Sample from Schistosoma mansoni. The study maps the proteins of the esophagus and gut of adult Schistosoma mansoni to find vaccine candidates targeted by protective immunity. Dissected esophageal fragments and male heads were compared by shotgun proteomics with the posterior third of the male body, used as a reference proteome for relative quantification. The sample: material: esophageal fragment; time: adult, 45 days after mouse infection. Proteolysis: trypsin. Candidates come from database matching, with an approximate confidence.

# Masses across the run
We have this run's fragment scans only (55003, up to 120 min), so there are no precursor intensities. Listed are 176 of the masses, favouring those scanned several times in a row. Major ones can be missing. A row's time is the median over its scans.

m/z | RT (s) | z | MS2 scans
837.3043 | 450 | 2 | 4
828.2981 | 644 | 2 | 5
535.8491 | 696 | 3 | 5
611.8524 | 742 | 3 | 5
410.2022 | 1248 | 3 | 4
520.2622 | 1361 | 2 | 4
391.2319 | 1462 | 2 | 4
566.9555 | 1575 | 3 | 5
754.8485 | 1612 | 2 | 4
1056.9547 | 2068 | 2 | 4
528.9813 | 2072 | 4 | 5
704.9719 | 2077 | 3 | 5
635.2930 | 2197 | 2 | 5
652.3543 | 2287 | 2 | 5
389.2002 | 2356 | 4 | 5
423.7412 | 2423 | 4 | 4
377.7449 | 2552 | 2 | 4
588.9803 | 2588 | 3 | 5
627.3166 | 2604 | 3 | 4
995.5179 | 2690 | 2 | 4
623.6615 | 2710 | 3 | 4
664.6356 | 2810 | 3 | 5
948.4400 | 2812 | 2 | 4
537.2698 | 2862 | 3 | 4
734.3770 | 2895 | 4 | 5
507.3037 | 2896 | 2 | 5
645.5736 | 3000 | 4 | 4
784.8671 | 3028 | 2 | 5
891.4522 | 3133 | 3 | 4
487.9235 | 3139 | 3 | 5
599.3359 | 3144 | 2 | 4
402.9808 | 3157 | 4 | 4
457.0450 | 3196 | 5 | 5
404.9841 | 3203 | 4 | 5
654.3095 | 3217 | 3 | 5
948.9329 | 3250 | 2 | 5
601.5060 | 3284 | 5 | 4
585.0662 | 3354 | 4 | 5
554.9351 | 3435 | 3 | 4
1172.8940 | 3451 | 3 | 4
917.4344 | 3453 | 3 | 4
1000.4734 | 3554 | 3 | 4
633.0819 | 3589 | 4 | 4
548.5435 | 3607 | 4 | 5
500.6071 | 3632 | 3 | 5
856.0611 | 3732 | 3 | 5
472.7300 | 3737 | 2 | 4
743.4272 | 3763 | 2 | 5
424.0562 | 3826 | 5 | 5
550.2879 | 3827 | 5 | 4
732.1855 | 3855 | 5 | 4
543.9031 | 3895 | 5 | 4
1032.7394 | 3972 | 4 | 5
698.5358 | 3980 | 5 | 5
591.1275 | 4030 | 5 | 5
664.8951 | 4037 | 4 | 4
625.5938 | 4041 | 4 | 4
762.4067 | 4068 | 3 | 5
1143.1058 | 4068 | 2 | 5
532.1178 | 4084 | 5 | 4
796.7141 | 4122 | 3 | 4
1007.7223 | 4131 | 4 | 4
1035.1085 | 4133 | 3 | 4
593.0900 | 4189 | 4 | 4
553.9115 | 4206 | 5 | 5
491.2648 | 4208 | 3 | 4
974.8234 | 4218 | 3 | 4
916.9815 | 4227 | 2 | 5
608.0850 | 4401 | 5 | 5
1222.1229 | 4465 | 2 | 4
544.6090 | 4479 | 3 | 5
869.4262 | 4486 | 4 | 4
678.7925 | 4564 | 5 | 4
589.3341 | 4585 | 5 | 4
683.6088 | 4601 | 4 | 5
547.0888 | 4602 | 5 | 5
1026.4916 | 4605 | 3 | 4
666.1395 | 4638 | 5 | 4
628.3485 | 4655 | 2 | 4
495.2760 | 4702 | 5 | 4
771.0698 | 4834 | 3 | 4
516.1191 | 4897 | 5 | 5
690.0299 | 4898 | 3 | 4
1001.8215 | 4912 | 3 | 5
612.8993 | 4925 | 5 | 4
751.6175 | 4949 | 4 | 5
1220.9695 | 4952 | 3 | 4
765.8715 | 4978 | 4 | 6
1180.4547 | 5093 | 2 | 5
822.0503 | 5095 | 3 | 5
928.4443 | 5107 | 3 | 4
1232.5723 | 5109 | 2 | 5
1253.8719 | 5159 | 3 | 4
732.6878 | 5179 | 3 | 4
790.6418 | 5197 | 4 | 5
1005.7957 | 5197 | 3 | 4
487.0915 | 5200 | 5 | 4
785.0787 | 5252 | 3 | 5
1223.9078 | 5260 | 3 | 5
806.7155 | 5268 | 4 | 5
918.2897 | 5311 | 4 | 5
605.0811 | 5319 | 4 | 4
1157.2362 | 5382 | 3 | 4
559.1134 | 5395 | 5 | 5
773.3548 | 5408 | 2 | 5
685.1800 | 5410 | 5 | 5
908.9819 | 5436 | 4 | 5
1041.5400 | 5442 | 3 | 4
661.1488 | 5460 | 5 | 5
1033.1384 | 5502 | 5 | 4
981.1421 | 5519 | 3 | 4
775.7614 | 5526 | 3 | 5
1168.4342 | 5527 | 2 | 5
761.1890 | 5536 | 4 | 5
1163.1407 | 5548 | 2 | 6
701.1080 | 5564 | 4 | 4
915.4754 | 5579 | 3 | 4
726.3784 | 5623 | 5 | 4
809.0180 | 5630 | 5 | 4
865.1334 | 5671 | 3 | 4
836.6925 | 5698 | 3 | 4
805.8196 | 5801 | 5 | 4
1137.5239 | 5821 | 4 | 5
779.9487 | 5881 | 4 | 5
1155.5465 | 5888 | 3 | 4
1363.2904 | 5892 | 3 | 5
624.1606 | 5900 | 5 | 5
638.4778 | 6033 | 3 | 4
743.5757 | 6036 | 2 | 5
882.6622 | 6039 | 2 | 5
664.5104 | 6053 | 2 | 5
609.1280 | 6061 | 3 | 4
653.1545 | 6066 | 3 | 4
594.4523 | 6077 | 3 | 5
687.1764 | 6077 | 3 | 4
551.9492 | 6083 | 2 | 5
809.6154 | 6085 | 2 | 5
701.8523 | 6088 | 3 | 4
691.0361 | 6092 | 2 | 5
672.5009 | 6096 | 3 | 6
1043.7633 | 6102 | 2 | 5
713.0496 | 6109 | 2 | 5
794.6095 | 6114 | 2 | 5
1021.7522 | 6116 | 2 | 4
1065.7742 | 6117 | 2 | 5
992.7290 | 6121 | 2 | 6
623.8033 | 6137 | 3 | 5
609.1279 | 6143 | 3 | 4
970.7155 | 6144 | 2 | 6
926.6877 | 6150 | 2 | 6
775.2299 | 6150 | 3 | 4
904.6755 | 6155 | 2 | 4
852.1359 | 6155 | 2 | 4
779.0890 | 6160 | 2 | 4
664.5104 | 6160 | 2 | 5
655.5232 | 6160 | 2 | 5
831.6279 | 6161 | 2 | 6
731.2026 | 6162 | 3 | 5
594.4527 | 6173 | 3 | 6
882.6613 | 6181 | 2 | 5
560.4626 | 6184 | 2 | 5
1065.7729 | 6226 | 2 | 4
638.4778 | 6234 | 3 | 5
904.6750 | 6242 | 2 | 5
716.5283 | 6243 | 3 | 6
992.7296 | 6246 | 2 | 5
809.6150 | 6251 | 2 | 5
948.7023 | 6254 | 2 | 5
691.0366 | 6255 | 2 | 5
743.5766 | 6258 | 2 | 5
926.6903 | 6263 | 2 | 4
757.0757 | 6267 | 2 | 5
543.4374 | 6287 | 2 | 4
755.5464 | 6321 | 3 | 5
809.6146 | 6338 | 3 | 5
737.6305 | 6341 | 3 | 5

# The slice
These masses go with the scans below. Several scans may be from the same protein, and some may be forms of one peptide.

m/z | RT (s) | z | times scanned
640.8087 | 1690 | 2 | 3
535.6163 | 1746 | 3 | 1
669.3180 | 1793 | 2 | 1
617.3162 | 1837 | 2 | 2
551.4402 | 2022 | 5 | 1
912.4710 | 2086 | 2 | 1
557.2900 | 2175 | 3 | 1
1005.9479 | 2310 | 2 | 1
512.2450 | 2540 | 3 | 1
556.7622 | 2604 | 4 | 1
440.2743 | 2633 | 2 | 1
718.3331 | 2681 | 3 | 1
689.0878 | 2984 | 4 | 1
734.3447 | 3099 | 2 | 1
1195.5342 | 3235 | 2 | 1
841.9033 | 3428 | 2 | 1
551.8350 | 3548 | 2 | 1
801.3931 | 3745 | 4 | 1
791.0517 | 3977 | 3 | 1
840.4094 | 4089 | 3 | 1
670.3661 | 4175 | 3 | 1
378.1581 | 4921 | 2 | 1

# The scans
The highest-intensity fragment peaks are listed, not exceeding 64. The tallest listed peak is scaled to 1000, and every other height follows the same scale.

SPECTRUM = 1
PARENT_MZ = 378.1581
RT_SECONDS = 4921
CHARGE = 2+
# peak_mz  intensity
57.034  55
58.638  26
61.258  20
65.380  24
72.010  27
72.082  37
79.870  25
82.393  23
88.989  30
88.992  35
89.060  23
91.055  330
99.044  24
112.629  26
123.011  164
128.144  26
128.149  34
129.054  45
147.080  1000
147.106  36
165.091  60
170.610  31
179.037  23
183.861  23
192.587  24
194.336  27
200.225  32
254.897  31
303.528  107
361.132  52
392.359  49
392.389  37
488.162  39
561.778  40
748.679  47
Peak assignments: nothing assigned
Putative peptide: unidentified

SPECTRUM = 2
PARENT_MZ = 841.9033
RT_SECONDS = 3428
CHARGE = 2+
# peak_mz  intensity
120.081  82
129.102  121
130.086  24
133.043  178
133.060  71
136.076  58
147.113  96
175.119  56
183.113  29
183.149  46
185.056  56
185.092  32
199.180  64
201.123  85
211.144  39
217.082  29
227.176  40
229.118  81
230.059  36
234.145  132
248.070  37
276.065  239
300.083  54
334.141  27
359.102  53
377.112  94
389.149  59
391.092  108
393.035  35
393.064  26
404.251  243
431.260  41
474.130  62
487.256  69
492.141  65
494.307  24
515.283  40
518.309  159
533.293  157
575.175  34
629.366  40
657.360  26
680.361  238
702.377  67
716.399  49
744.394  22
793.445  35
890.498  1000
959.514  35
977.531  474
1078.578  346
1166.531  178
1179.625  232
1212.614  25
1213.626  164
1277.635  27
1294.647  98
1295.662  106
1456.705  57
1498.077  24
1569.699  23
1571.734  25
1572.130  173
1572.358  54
Peak assignments:
mz,ion
120.081,imm(F)
129.102,y1-H2O
130.086,y1-NH3
133.043,imm(C(cam))
147.113,y1
183.149,internal PL-CO
185.092,internal SP
201.123,a2
211.144,internal PL
217.082,internal DT
229.118,b2
234.145,y2
248.070,internal DC(+57.02)-CO
276.065,internal DC(+57.02)
334.141,internal FEG
359.102,internal C(+57.02)DT-H2O
377.112,internal C(+57.02)DT
389.149,b3
391.092,internal DC(+57.02)D
404.251,y4
487.256,internal PLFE
492.141,internal DC(+57.02)DT
515.283,y5-H2O
533.293,y5
657.360,internal PLFEGL
680.361,y6
793.445,y7
890.498,y8
959.514,y9-H2O
977.531,y9
1078.578,y10
1179.625,y11
1277.635,y12-NH3
1294.647,y12
1569.699,y14
Putative peptide: IDC(+57.02)DTTSPLFEGLSK
Conf.: 99%
From: GMP synthase (glutamine-hydrolyzing) (G4M0Y0)

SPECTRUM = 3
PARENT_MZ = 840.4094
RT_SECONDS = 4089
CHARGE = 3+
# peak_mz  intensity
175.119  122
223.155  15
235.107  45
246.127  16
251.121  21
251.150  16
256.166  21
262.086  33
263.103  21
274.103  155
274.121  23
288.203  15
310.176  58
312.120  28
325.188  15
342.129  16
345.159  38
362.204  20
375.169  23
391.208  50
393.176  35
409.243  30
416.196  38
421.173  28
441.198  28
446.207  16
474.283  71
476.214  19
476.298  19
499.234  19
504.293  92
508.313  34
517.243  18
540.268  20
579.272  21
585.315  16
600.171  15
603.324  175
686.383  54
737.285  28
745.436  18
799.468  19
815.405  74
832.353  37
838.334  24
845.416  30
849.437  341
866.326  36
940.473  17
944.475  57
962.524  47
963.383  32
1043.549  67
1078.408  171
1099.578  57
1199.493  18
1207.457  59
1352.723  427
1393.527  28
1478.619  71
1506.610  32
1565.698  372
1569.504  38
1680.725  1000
Peak assignments:
mz,ion
256.166,internal IAA
274.103,b3
310.176,y2
325.188,internal AVPG
342.129,internal PED
345.159,internal C(+57.02)IA
375.169,internal TC(+57.02)I
391.208,internal PGVH
393.176,a4
409.243,y3
416.196,internal C(+57.02)IAA
421.173,b4
441.198,internal PEDV
446.207,internal TC(+57.02)IA
504.293,internal PGVHI
508.313,y4
540.268,internal PEDVV
849.437,y7
962.524,y8
1099.578,y9
1352.723,y12
Putative peptide: SADFMTC(+57.02)IAAVPGVHIPEDVVYK
Conf.: 90%
From: GMP synthase (glutamine-hydrolyzing) (G4M0Y0)

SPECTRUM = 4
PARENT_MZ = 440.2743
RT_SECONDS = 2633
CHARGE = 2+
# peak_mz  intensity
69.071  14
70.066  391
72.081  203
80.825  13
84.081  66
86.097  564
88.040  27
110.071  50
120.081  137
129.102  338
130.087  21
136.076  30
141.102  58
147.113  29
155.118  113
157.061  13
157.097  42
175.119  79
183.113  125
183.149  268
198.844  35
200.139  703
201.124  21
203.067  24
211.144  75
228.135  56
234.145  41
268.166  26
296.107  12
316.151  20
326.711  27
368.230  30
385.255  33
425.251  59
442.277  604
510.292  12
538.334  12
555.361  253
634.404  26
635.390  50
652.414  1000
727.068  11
Peak assignments:
mz,ion
70.066,imm(P)
86.097,imm(L/I)
175.119,y1
183.149,internal IP-CO
200.139,a2
211.144,internal IP
228.135,b2
268.166,internal PIG
326.711,y6^2+
368.230,y3-NH3
385.255,y3
425.251,y4-NH3
442.277,y4
538.334,y5-NH3
555.361,y5
635.390,y6-NH3
652.414,y6
Putative peptide: NIPIGPLR
Conf.: 99%
From: GMP synthase (glutamine-hydrolyzing) (G4M0Y0)

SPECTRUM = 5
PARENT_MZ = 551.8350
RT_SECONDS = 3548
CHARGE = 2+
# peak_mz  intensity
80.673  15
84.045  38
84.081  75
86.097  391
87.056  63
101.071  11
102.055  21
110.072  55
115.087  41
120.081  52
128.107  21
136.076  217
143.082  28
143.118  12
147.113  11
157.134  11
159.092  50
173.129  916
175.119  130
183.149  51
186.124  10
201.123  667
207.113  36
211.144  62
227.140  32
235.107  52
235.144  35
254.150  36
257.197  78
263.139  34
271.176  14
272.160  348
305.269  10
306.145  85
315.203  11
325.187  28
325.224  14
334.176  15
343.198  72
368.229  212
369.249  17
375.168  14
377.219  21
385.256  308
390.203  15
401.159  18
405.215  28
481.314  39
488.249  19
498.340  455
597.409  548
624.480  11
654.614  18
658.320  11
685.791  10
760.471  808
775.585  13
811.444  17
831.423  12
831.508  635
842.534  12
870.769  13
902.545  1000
Peak assignments:
mz,ion
86.097,imm(L/I)
115.087,internal AA-CO
136.076,imm(Y)
143.082,internal AA
173.129,a2
175.119,y1
183.149,internal LP-CO
201.123,b2
207.113,internal AY-CO
211.144,internal LP
235.107,internal AY
235.144,internal YV-CO
254.150,b3-H2O
263.139,internal YV
271.176,y2-NH3
272.160,b3
306.145,internal AAY
315.203,a4
325.187,b4-H2O
334.176,internal AYV
343.198,b4
368.229,y3-NH3
385.256,y3
405.215,internal AAYV
481.314,y4-NH3
488.249,b5-H2O
498.340,y4
597.409,y5
760.471,y6
831.508,y7
902.545,y8
Putative peptide: SLAAYVLPIR
Conf.: 99%
From: GMP synthase (glutamine-hydrolyzing) (G4M0Y0)

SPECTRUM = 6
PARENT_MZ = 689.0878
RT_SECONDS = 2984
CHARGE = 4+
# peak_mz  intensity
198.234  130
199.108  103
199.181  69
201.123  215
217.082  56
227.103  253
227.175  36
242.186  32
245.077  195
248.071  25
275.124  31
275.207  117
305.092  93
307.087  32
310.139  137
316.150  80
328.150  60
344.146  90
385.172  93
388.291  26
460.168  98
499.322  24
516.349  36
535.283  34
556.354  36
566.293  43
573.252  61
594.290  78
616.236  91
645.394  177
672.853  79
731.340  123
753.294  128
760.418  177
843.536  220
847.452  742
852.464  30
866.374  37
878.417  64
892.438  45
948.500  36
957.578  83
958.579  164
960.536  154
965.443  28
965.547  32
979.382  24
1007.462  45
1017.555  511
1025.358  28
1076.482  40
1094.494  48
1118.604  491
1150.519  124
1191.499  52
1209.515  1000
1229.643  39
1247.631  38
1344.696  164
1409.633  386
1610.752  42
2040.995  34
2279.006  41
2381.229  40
Peak assignments:
mz,ion
199.108,internal PE-CO
201.123,b2
217.082,internal ES
227.103,internal PE
242.186,internal IK
245.077,internal DE
275.124,internal HH
275.207,y2
310.139,internal PET-H2O
316.150,b3
328.150,internal PET
344.146,internal VDE
385.172,internal PETG
388.291,y3
460.168,internal SDEQ
499.322,y4-NH3
516.349,y4
645.394,y5
672.853,y12^2+
760.418,y6
847.452,y7
960.536,y8
1017.555,y9
1118.604,y10
1229.643,y11-H2O
1344.696,y12
1409.633,b12
Putative peptide: TVDEVLHHFESDPETGLSDEQIKK
Conf.: 75%

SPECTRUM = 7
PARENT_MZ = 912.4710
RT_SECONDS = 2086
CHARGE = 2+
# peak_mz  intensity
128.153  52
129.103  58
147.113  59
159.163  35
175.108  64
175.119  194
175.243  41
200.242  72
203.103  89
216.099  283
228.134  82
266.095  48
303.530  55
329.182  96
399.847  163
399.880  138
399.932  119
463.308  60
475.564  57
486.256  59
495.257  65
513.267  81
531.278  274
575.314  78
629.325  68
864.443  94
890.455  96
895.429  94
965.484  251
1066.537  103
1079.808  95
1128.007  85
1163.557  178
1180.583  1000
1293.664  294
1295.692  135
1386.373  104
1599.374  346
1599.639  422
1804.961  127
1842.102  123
Peak assignments:
mz,ion
129.103,y1-H2O
147.113,y1
175.108,a2
203.103,b2
216.099,internal TN
228.134,internal NL
329.182,internal TNL
513.267,b5-H2O
531.278,b5
575.314,y5
864.443,y8
965.484,y9
1066.537,y10
1163.557,y11-NH3
1180.583,y11
1293.664,y12
Putative peptide: TTTNLINTTTTSNNTVK
Conf.: 99%
From: Serine/threonine-protein phosphatase 6 regulatory subunit 3 (A0A5K4EUE4)

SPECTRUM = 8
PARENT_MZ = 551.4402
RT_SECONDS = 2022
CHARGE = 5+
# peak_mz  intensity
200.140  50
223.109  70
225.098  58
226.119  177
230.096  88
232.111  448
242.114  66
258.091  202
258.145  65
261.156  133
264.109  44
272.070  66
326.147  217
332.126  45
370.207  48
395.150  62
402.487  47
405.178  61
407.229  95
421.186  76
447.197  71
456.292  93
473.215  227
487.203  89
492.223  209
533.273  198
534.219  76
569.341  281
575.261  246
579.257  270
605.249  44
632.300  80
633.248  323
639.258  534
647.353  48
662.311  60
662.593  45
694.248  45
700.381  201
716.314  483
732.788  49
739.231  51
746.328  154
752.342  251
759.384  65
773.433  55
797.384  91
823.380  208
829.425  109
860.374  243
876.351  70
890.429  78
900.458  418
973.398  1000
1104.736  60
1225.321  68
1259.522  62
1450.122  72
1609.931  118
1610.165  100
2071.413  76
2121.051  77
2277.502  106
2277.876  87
Peak assignments:
mz,ion
242.114,internal PGS
261.156,y2
326.147,b3
370.207,internal KPGS
395.150,internal PC(+57.02)H
405.178,internal PGSY
421.186,y3
473.215,b4
487.203,y8^2+
492.223,y4
534.219,internal PGSYE
579.257,y5
605.249,a5
633.248,b5
694.248,internal PGSYEC(+57.02)
716.314,y6
746.328,b6
752.342,b13-H2O^2+
860.374,b7
876.351,y7
973.398,y8
Putative peptide: STHFC(+57.02)LNKPGSYEC(+57.02)VPC(+57.02)HSAC(+57.02)NK
Conf.: 99%
From: Cysteine-rich with egf-like domains protein (A0A3Q0KQR3)

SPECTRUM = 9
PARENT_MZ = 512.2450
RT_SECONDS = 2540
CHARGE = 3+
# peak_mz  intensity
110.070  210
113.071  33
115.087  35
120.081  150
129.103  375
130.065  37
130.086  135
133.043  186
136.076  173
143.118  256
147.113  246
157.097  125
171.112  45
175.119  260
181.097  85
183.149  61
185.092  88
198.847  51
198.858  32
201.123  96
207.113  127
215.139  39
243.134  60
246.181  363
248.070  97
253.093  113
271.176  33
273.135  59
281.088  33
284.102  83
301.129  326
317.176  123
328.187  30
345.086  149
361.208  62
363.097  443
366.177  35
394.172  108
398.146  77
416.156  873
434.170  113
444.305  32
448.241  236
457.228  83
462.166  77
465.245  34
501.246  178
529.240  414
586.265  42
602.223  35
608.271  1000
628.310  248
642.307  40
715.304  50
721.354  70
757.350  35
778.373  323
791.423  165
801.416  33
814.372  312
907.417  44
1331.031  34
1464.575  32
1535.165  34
Peak assignments:
mz,ion
110.070,imm(H)
129.103,y1-H2O
130.086,y1-NH3
133.043,imm(C(cam))
136.076,imm(Y)
143.118,internal GI-CO
147.113,y1
171.112,internal GI
246.181,y2
248.070,internal C(+57.02)S
253.093,internal HD
273.135,a2
301.129,b2
328.187,internal DIV
345.086,internal C(+57.02)SD-H2O
361.208,y3
363.097,internal C(+57.02)SD
366.177,internal HDI
398.146,b3-H2O
416.156,b3
448.241,y4
457.228,internal DIVE
462.166,internal C(+57.02)SDV
465.245,internal HDIV
501.246,a4
529.240,b4
608.271,y5
628.310,b5
721.354,y6
757.350,b6
778.373,y7
814.372,b7
907.417,y8
Putative peptide: YHDIVEGIC(+57.02)SDVK
Conf.: 99%
From: Cysteine-rich with egf-like domains protein (A0A3Q0KQR3)

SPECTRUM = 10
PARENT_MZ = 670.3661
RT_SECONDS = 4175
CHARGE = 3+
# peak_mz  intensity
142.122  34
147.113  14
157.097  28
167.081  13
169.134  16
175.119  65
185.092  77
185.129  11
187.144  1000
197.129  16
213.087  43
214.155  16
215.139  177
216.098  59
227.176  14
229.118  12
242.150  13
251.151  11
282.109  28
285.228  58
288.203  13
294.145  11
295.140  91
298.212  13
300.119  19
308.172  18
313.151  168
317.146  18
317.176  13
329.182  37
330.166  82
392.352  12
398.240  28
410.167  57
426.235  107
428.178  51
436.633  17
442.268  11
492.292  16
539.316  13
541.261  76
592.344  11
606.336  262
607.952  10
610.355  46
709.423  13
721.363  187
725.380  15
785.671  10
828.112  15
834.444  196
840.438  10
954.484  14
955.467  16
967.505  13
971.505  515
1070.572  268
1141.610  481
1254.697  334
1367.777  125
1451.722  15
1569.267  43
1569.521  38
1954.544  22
Peak assignments:
mz,ion
157.097,internal PS-CO
167.081,internal PS-H2O
175.119,y1
185.092,internal PS
185.129,internal IA
187.144,a2
197.129,b2-H2O
213.087,internal DP
214.155,internal QI-CO
215.139,b2
216.098,internal SQ
227.176,internal II
229.118,internal LD
242.150,internal QI
251.151,internal HI
282.109,internal DPS-H2O
288.203,y2
295.140,internal PSQ-H2O
298.212,internal IIA
300.119,internal DPS
308.172,internal AVH
313.151,internal PSQ
329.182,internal SQI
330.166,b3
426.235,internal PSQI
428.178,internal DPSQ
442.268,internal SQII
492.292,y4
539.316,internal PSQII
606.336,y5
610.355,internal PSQIIA
721.363,y6
834.444,y7
954.484,y8-NH3
971.505,y8
1070.572,y9
1141.610,y10
1254.697,y11
1367.777,y12
Putative peptide: TLDPSQIIAVHIDNGFLR
Conf.: 99%
From: GMP synthase (glutamine-hydrolyzing) (G4M0Y0)

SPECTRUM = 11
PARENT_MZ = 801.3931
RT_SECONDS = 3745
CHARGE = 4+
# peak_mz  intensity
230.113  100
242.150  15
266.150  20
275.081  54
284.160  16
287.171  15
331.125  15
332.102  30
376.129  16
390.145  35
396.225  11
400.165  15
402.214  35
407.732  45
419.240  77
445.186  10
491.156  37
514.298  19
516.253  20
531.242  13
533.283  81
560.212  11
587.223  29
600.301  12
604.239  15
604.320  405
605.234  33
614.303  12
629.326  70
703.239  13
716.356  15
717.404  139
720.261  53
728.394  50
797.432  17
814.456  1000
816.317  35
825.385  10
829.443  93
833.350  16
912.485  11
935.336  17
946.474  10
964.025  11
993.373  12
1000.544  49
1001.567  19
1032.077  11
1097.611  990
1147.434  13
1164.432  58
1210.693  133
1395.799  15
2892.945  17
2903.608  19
Peak assignments:
mz,ion
230.113,b2
266.150,internal PSV-H2O
275.081,internal C(+57.02)N
284.160,internal PSV
287.171,internal TGK
331.125,internal NTD
332.102,internal C(+57.02)NG
376.129,internal C(+57.02)NT
390.145,b3
396.225,internal PIAN
402.214,y3-NH3
407.732,y7^2+
419.240,y3
445.186,internal LC(+57.02)NG
491.156,internal C(+57.02)NTD
516.253,y4-NH3
533.283,y4
587.223,b5-H2O
604.320,y5
605.234,b5
703.239,b6-NH3
717.404,y6
720.261,b6
797.432,y7-NH3
814.456,y7
816.317,b7-NH3
833.350,b7
993.373,b8
1097.611,y10
1164.432,b10
1210.693,y11
1395.799,y13
Putative peptide: TQC(+57.02)NTDLC(+57.02)NGLTVDNTGKIPSVPIANPFR
Conf.: 99%
From: Sm29 (Sm29, O96368)

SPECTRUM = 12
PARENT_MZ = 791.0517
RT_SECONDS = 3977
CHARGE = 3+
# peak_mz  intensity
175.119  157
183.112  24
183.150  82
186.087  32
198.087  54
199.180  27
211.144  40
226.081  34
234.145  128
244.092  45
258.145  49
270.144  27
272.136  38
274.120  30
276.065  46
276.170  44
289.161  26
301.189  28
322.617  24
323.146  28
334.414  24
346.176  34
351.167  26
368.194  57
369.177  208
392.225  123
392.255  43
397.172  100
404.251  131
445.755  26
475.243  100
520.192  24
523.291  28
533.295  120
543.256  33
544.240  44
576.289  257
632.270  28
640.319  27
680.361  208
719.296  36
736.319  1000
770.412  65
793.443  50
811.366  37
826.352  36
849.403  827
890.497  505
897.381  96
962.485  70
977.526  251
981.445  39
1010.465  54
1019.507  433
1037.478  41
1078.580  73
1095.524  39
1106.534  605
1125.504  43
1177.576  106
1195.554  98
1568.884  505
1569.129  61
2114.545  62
Against scan 2, the neutral mass is about 688.34 Da heavier. Recurring here: scan 2's y2, y4, y5, y6, y7, y8, y9 and y10.
Peak assignments:
mz,ion
226.081,b2-H2O
234.145,y2
244.092,b2
258.145,y5-H2O^2+
397.172,b4-NH3
404.251,y4
445.755,y8^2+
533.295,y5
543.256,b5-H2O
544.240,b5-NH3
680.361,y6
793.443,y7
890.497,y8
977.526,y9
1078.580,y10
Putative peptide: QDGIFKIDC(+57.02)DTTSPLFEGLSK
Conf.: 90%
From: GMP synthase (glutamine-hydrolyzing) (G4M0Y0)

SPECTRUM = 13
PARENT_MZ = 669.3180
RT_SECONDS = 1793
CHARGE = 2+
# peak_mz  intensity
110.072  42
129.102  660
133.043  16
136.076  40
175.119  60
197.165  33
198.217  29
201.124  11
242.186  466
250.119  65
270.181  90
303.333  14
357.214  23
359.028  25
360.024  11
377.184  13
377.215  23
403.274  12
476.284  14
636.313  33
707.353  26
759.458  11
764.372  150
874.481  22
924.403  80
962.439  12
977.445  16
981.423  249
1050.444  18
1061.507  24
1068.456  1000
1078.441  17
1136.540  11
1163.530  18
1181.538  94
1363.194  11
Peak assignments:
mz,ion
129.102,a1
133.043,imm(C(cam))
175.119,y1
201.124,internal LS
242.186,a2
270.181,b2
357.214,b3
377.215,y3
476.284,y4
636.313,y5
707.353,y6
764.372,y7
924.403,y8
981.423,y9
1050.444,y10-H2O
1068.456,y10
1163.530,b11
1181.538,y11
Putative peptide: (+57.02)-VLSGC(+57.02)GAC(+57.02)VTTR
Conf.: 85%
From: Sm29 (Sm29, O96368)

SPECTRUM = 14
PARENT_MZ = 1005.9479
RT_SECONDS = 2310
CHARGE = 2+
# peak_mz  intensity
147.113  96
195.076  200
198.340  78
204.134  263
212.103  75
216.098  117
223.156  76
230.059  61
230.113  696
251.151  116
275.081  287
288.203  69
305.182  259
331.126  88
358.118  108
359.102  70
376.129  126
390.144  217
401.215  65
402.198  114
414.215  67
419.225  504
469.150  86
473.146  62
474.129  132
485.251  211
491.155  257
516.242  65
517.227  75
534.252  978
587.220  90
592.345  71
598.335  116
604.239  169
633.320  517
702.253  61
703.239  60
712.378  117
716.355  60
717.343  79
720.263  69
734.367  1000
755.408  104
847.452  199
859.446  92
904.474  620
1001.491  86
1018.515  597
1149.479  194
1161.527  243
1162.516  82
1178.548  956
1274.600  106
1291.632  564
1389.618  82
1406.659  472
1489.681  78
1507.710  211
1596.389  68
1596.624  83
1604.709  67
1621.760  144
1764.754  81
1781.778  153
Relative to scan 11, the neutral mass is about 1191.66 Da lighter. The peaks in common include that scan's b2, b3 and b6. Shifted by that mass: that scan's y13 to 204.134 (y2 here).
Peak assignments:
mz,ion
147.113,y1
204.134,y2
212.103,b2-H2O
216.098,internal NT
230.113,b2
275.081,internal C(+57.02)N
305.182,y3
331.126,internal NTD
358.118,internal C(+57.02)NT-H2O
376.129,internal C(+57.02)NT
390.144,b3
401.215,y4-H2O
402.198,y4-NH3
419.225,y4
491.155,internal C(+57.02)NTD
516.242,y5-H2O
517.227,y5-NH3
534.252,y5
587.220,b5-H2O
633.320,y6
702.253,b6-H2O
703.239,b6-NH3
716.355,y7-H2O
717.343,y7-NH3
720.263,b6
734.367,y7
847.452,y8
904.474,y9
1001.491,y10-NH3
1018.515,y10
1161.527,y11-NH3
1178.548,y11
1274.600,y12-NH3
1291.632,y12
1406.659,y13
1507.710,y14
1604.709,y15-NH3
1621.760,y15
1764.754,y16-NH3
1781.778,y16
Putative peptide: TQC(+57.02)NTDLC(+57.02)NGLTVDNTGK
Conf.: 99%
From: Sm29 (Sm29, O96368)

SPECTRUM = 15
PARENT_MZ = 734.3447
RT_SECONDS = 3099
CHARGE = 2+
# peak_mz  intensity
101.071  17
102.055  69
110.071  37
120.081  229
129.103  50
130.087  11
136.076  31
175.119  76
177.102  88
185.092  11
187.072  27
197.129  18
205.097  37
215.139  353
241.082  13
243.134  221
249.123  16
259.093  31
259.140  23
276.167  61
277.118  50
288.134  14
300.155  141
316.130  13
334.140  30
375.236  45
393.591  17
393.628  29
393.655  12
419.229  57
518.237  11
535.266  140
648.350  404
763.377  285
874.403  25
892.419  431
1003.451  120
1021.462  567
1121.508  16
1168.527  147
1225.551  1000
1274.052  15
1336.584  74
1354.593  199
Peak assignments:
mz,ion
102.055,imm(E)
120.081,imm(F)
175.119,y1
177.102,internal GF-CO
187.072,internal EG
205.097,internal GF
215.139,a2
241.082,internal EE-H2O
243.134,b2
249.123,internal FE-CO
259.093,internal EE
259.140,y2-NH3
276.167,y2
277.118,internal FE
300.155,b3
316.130,internal EGF-H2O
334.140,internal EGF
375.236,y3
518.237,y4-NH3
535.266,y4
648.350,y5
763.377,y6
874.403,y7-H2O
892.419,y7
1003.451,y8-H2O
1021.462,y8
1168.527,y9
1225.551,y10
1336.584,y11-H2O
1354.593,y11
Putative peptide: IEGFEEDLC(+57.02)VTR
Conf.: 99%
From: Cysteine-rich with egf-like domains protein (A0A3Q0KQR3)

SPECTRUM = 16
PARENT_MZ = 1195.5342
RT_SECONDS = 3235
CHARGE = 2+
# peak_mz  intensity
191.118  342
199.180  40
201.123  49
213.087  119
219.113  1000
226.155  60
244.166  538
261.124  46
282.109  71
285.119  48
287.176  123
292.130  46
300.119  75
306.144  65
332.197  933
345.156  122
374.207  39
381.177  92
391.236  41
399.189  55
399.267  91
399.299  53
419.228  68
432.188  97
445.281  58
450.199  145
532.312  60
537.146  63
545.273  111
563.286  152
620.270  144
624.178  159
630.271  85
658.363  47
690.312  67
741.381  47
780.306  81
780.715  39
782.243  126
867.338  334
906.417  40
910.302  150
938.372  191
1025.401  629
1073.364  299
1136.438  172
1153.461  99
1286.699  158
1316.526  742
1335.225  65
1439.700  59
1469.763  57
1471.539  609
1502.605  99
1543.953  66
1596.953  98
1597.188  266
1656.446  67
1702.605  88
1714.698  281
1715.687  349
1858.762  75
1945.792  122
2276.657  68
Peak assignments:
mz,ion
191.118,a2
201.123,internal IS
213.087,internal PD
219.113,b2
226.155,y2-H2O
244.166,y2
282.109,internal SPD-H2O
292.130,internal YQ
300.119,internal SPD
332.197,b3
399.189,internal PDSV
445.281,b4
450.199,internal YQSA
532.312,b5
537.146,internal C(+57.02)TC(+57.02)D
620.270,y5
658.363,b7-H2O
690.312,internal PDSVYQ
780.306,y6
867.338,y7
938.372,y8
1025.401,y9
1136.438,y10-NH3
1153.461,y10
1316.526,y11
1714.698,y15
1715.687,y15 isotope
1858.762,y17
1945.792,y18
Putative peptide: AFIISGSPDSVYQSASC(+57.02)TC(+57.02)DPK
Conf.: 99%
From: GMP synthase (glutamine-hydrolyzing) (G4M0Y0)

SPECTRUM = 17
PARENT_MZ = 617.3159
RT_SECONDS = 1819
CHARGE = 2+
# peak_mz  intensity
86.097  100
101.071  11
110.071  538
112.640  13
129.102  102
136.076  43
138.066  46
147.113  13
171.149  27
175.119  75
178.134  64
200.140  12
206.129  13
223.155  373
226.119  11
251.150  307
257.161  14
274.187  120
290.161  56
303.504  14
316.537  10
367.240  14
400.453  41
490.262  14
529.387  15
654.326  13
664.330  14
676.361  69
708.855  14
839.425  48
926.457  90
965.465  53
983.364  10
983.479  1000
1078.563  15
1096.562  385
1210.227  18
Peak assignments:
mz,ion
86.097,imm(L/I)
110.071,imm(H)
136.076,imm(Y)
175.119,y1
223.155,a2
251.150,b2
257.161,y2-NH3
274.187,y2
290.161,b3-H2O
490.262,y4
676.361,y6
839.425,y7
926.457,y8
965.465,y9-H2O
983.479,y9
1096.562,y10
Putative peptide: HLGSYSVSEVR
Conf.: 99%
From: Cysteine-rich with egf-like domains protein (A0A3Q0KQR3)

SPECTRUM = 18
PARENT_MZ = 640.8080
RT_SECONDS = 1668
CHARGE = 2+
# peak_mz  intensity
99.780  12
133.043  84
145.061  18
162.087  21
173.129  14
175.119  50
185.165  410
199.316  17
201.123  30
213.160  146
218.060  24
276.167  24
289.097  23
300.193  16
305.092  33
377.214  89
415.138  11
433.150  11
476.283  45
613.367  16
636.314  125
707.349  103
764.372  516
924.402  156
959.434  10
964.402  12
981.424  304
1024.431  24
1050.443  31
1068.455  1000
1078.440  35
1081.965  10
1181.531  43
Relative to scan 13, this peptide measures about 57.02 Da lighter. Recurring here: scan 13's y4, y5, y6, y7, y8, y9, y10 and y11. Moved by the same mass: that scan's b2 to 213.160, b3 to 300.193.
Peak assignments:
mz,ion
133.043,imm(C(cam))
145.061,internal SG
173.129,internal LS-CO
175.119,y1
185.165,a2
201.123,internal LS
213.160,b2
218.060,internal GC(+57.02)
276.167,y2
289.097,internal C(+57.02)GA
300.193,b3
305.092,internal SGC(+57.02)
377.214,y3
476.283,y4
636.314,y5
707.349,y6
764.372,y7
924.402,y8
964.402,y9-NH3
981.424,y9
1050.443,y10-H2O
1068.455,y10
1181.531,y11
Putative peptide: VLSGC(+57.02)GAC(+57.02)VTTR
Conf.: 99%
From: Sm29 (Sm29, O96368)

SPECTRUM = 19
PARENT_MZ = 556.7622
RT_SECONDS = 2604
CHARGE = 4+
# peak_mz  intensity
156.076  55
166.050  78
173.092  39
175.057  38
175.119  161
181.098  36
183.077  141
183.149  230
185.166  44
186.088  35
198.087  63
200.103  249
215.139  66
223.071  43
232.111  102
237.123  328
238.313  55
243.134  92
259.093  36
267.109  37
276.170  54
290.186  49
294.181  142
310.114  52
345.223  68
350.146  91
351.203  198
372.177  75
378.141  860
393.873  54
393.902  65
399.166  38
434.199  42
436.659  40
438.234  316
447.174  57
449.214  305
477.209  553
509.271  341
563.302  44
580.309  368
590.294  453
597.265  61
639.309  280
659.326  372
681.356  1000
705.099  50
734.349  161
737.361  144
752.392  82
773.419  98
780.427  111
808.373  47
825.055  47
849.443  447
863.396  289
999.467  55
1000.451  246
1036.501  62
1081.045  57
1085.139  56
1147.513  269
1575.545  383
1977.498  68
Peak assignments:
mz,ion
173.092,internal TA
223.071,b2-H2O
267.109,internal EH
276.170,y2-H2O
294.181,y2
310.114,internal HGD
350.146,a3
351.203,y3
378.141,b3
438.234,y4
447.174,internal HGDH
449.214,a4
477.209,b4
509.271,y5
580.309,y6
590.294,b5
681.356,y7
737.361,b6
780.427,y8
1147.513,b10
Putative peptide: (-17.03)-QEHVLFTHGDHC(+57.02)VTAASGFK
Conf.: 99%
From: GMP synthase (glutamine-hydrolyzing) (G4M0Y0)

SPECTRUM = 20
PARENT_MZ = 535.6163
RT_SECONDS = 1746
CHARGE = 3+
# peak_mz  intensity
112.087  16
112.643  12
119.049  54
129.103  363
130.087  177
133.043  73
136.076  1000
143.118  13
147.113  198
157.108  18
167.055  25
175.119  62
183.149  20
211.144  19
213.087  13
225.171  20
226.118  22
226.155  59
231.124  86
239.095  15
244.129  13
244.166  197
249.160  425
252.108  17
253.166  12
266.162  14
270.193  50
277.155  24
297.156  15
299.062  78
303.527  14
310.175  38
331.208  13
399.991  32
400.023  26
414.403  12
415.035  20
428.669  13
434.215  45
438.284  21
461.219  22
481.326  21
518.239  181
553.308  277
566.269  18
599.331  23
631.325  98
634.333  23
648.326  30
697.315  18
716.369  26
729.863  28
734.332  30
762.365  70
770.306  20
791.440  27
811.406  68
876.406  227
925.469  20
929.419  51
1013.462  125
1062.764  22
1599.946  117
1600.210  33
Peak assignments:
mz,ion
112.087,imm(R-NH3)
129.103,y1-H2O
130.087,y1-NH3
133.043,imm(C(cam))
136.076,imm(Y)
147.113,y1
175.119,b3-H2O^2+
183.149,internal LP-CO
211.144,internal LP
253.166,b2-NH3
270.193,b2
277.155,b5^2+
310.175,y2
438.284,b4
553.308,b5
648.326,b11^2+
729.863,b12^2+
791.440,y6
929.419,b8
Putative peptide: RLPADTC(+57.02)DRPLYK
Conf.: 90%
From: Putative gtp-binding protein rit (G4VFF2)
Apparently also in the isolation window: YIADKHNMLGGC(+57.02)PK [z=3] - y2 244.166, y4 461.219, y5 518.239, y6 631.325, y7 762.365, y8 876.406, y9 1013.462

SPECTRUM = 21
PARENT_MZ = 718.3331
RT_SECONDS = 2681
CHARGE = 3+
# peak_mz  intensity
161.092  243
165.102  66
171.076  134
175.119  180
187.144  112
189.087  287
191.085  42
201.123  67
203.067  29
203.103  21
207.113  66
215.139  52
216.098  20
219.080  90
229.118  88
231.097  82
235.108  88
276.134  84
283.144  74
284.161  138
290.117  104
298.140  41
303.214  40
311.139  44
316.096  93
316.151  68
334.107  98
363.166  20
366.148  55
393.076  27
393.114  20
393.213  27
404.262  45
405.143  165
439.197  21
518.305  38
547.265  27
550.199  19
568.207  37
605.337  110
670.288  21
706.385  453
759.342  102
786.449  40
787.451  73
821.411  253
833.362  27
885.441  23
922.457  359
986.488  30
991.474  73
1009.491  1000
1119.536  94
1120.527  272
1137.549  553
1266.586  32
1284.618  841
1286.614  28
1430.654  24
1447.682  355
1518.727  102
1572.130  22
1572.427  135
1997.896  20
Peak assignments:
mz,ion
161.092,a2
171.076,b2-H2O
175.119,y1
187.144,internal TL-CO
189.087,b2
191.085,internal SM-CO
201.123,internal LD-CO
203.067,internal DS
207.113,internal AY-CO
215.139,internal TL
216.098,internal QS
219.080,internal SM
229.118,internal LD
235.108,internal AY
276.134,internal FQ
283.144,internal YF-CO
284.161,b3-H2O
290.117,internal SMA
298.140,internal LDS-H2O
303.214,y2
311.139,internal YF
316.096,internal DSM-H2O
316.151,internal LDS
334.107,internal DSM
363.166,internal FQS
366.148,internal MAY
404.262,y3
405.143,internal DSMA
439.197,internal YFQ
518.305,y4
605.337,y5
706.385,y6
821.411,y7
922.457,y8
991.474,y9-H2O
1009.491,y9
1119.536,y10-H2O
1120.527,y10-NH3
1137.549,y10
1284.618,y11
1430.654,y12-NH3
1447.682,y12
1518.727,y13
Putative peptide: STLDSMAYFQSTDTSNTKR
Conf.: 99%
From: GMP synthase (glutamine-hydrolyzing) (G4M0Y0)

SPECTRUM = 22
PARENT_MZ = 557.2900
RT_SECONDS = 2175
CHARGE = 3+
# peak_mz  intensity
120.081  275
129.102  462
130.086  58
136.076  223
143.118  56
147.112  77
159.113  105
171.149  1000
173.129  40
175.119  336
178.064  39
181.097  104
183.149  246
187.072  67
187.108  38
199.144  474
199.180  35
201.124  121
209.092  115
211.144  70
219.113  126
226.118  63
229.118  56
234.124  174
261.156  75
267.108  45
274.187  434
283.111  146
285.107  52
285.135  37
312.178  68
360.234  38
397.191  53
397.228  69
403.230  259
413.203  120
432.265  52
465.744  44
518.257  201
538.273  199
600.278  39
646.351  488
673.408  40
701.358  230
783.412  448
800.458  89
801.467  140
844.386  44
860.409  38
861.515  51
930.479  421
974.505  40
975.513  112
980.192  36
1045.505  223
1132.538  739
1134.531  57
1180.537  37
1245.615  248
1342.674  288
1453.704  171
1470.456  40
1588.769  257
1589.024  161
Peak assignments:
mz,ion
120.081,imm(F)
171.149,a2
173.129,internal LS-CO
175.119,y1
183.149,internal PL-CO
199.144,b2
201.124,internal LS
211.144,internal PL
229.118,internal VE
274.187,y2
285.135,internal FH
403.230,y3
413.203,internal PLSD
465.744,y7^2+
518.257,y4
646.351,y5
783.412,y6
930.479,y7
1045.505,y8
1132.538,y9
1245.615,y10
1342.674,y11
1453.704,y12-H2O
Putative peptide: VVEPLSDFHKDEVR
Conf.: 99%
From: GMP synthase (glutamine-hydrolyzing) (G4M0Y0)

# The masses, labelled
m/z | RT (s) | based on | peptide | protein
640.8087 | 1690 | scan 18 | VLSGC(+57.02)GAC(+57.02)VTTR | Sm29
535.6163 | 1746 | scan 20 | RLPADTC(+57.02)DRPLYK | Putative gtp-binding protein rit (G4VFF2)
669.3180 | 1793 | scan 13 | (+57.02)-VLSGC(+57.02)GAC(+57.02)VTTR | Sm29
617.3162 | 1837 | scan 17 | HLGSYSVSEVR | Cysteine-rich with egf-like domains protein (A0A3Q0KQR3)
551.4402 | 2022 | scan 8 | STHFC(+57.02)LNKPGSYEC(+57.02)VPC(+57.02)HSAC(+57.02)NK | Cysteine-rich with egf-like domains protein (A0A3Q0KQR3)
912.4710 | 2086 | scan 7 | TTTNLINTTTTSNNTVK | Serine/threonine-protein phosphatase 6 regulatory subunit 3 (A0A5K4EUE4)
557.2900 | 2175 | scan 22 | VVEPLSDFHKDEVR | GMP synthase (glutamine-hydrolyzing) (G4M0Y0)
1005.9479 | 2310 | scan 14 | TQC(+57.02)NTDLC(+57.02)NGLTVDNTGK | Sm29
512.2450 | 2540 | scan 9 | YHDIVEGIC(+57.02)SDVK | Cysteine-rich with egf-like domains protein (A0A3Q0KQR3)
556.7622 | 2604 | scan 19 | (-17.03)-QEHVLFTHGDHC(+57.02)VTAASGFK | GMP synthase (glutamine-hydrolyzing) (G4M0Y0)
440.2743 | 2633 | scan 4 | NIPIGPLR | GMP synthase (glutamine-hydrolyzing) (G4M0Y0)
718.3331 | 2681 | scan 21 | STLDSMAYFQSTDTSNTKR | GMP synthase (glutamine-hydrolyzing) (G4M0Y0)
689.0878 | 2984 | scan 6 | TVDEVLHHFESDPETGLSDEQIKK (uncertain) | -
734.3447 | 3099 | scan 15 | IEGFEEDLC(+57.02)VTR | Cysteine-rich with egf-like domains protein (A0A3Q0KQR3)
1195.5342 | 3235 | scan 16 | AFIISGSPDSVYQSASC(+57.02)TC(+57.02)DPK | GMP synthase (glutamine-hydrolyzing) (G4M0Y0)
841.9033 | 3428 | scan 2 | IDC(+57.02)DTTSPLFEGLSK | GMP synthase (glutamine-hydrolyzing) (G4M0Y0)
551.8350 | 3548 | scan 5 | SLAAYVLPIR | GMP synthase (glutamine-hydrolyzing) (G4M0Y0)
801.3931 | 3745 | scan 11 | TQC(+57.02)NTDLC(+57.02)NGLTVDNTGKIPSVPIANPFR | Sm29
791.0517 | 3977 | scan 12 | QDGIFKIDC(+57.02)DTTSPLFEGLSK | GMP synthase (glutamine-hydrolyzing) (G4M0Y0)
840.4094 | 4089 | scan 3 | SADFMTC(+57.02)IAAVPGVHIPEDVVYK | GMP synthase (glutamine-hydrolyzing) (G4M0Y0)
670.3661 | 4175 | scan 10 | TLDPSQIIAVHIDNGFLR | GMP synthase (glutamine-hydrolyzing) (G4M0Y0)
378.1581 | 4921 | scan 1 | unknown | -

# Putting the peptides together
- Scans 2, 3, 4, 5, 10, 12, 16, 19, 21 and 22: 10 peptides of GMP synthase (glutamine-hydrolyzing) (G4M0Y0). These scans cover residues 47-68, 101-141, 235-252, 329-347, 364-371, 451-464, 550-559 and 688-710 of its 739 residues.
- Scans 8, 9, 15 and 17: 4 peptides of Cysteine-rich with egf-like domains protein (A0A3Q0KQR3). These scans cover residues 58-81, 112-123 and 243-265 of its 426 residues.
- Scans 11, 13, 14 and 18: 3 peptides of Sm29 (Sm29, O96368). These scans cover residues 81-109 and 123-134 of its 191 residues.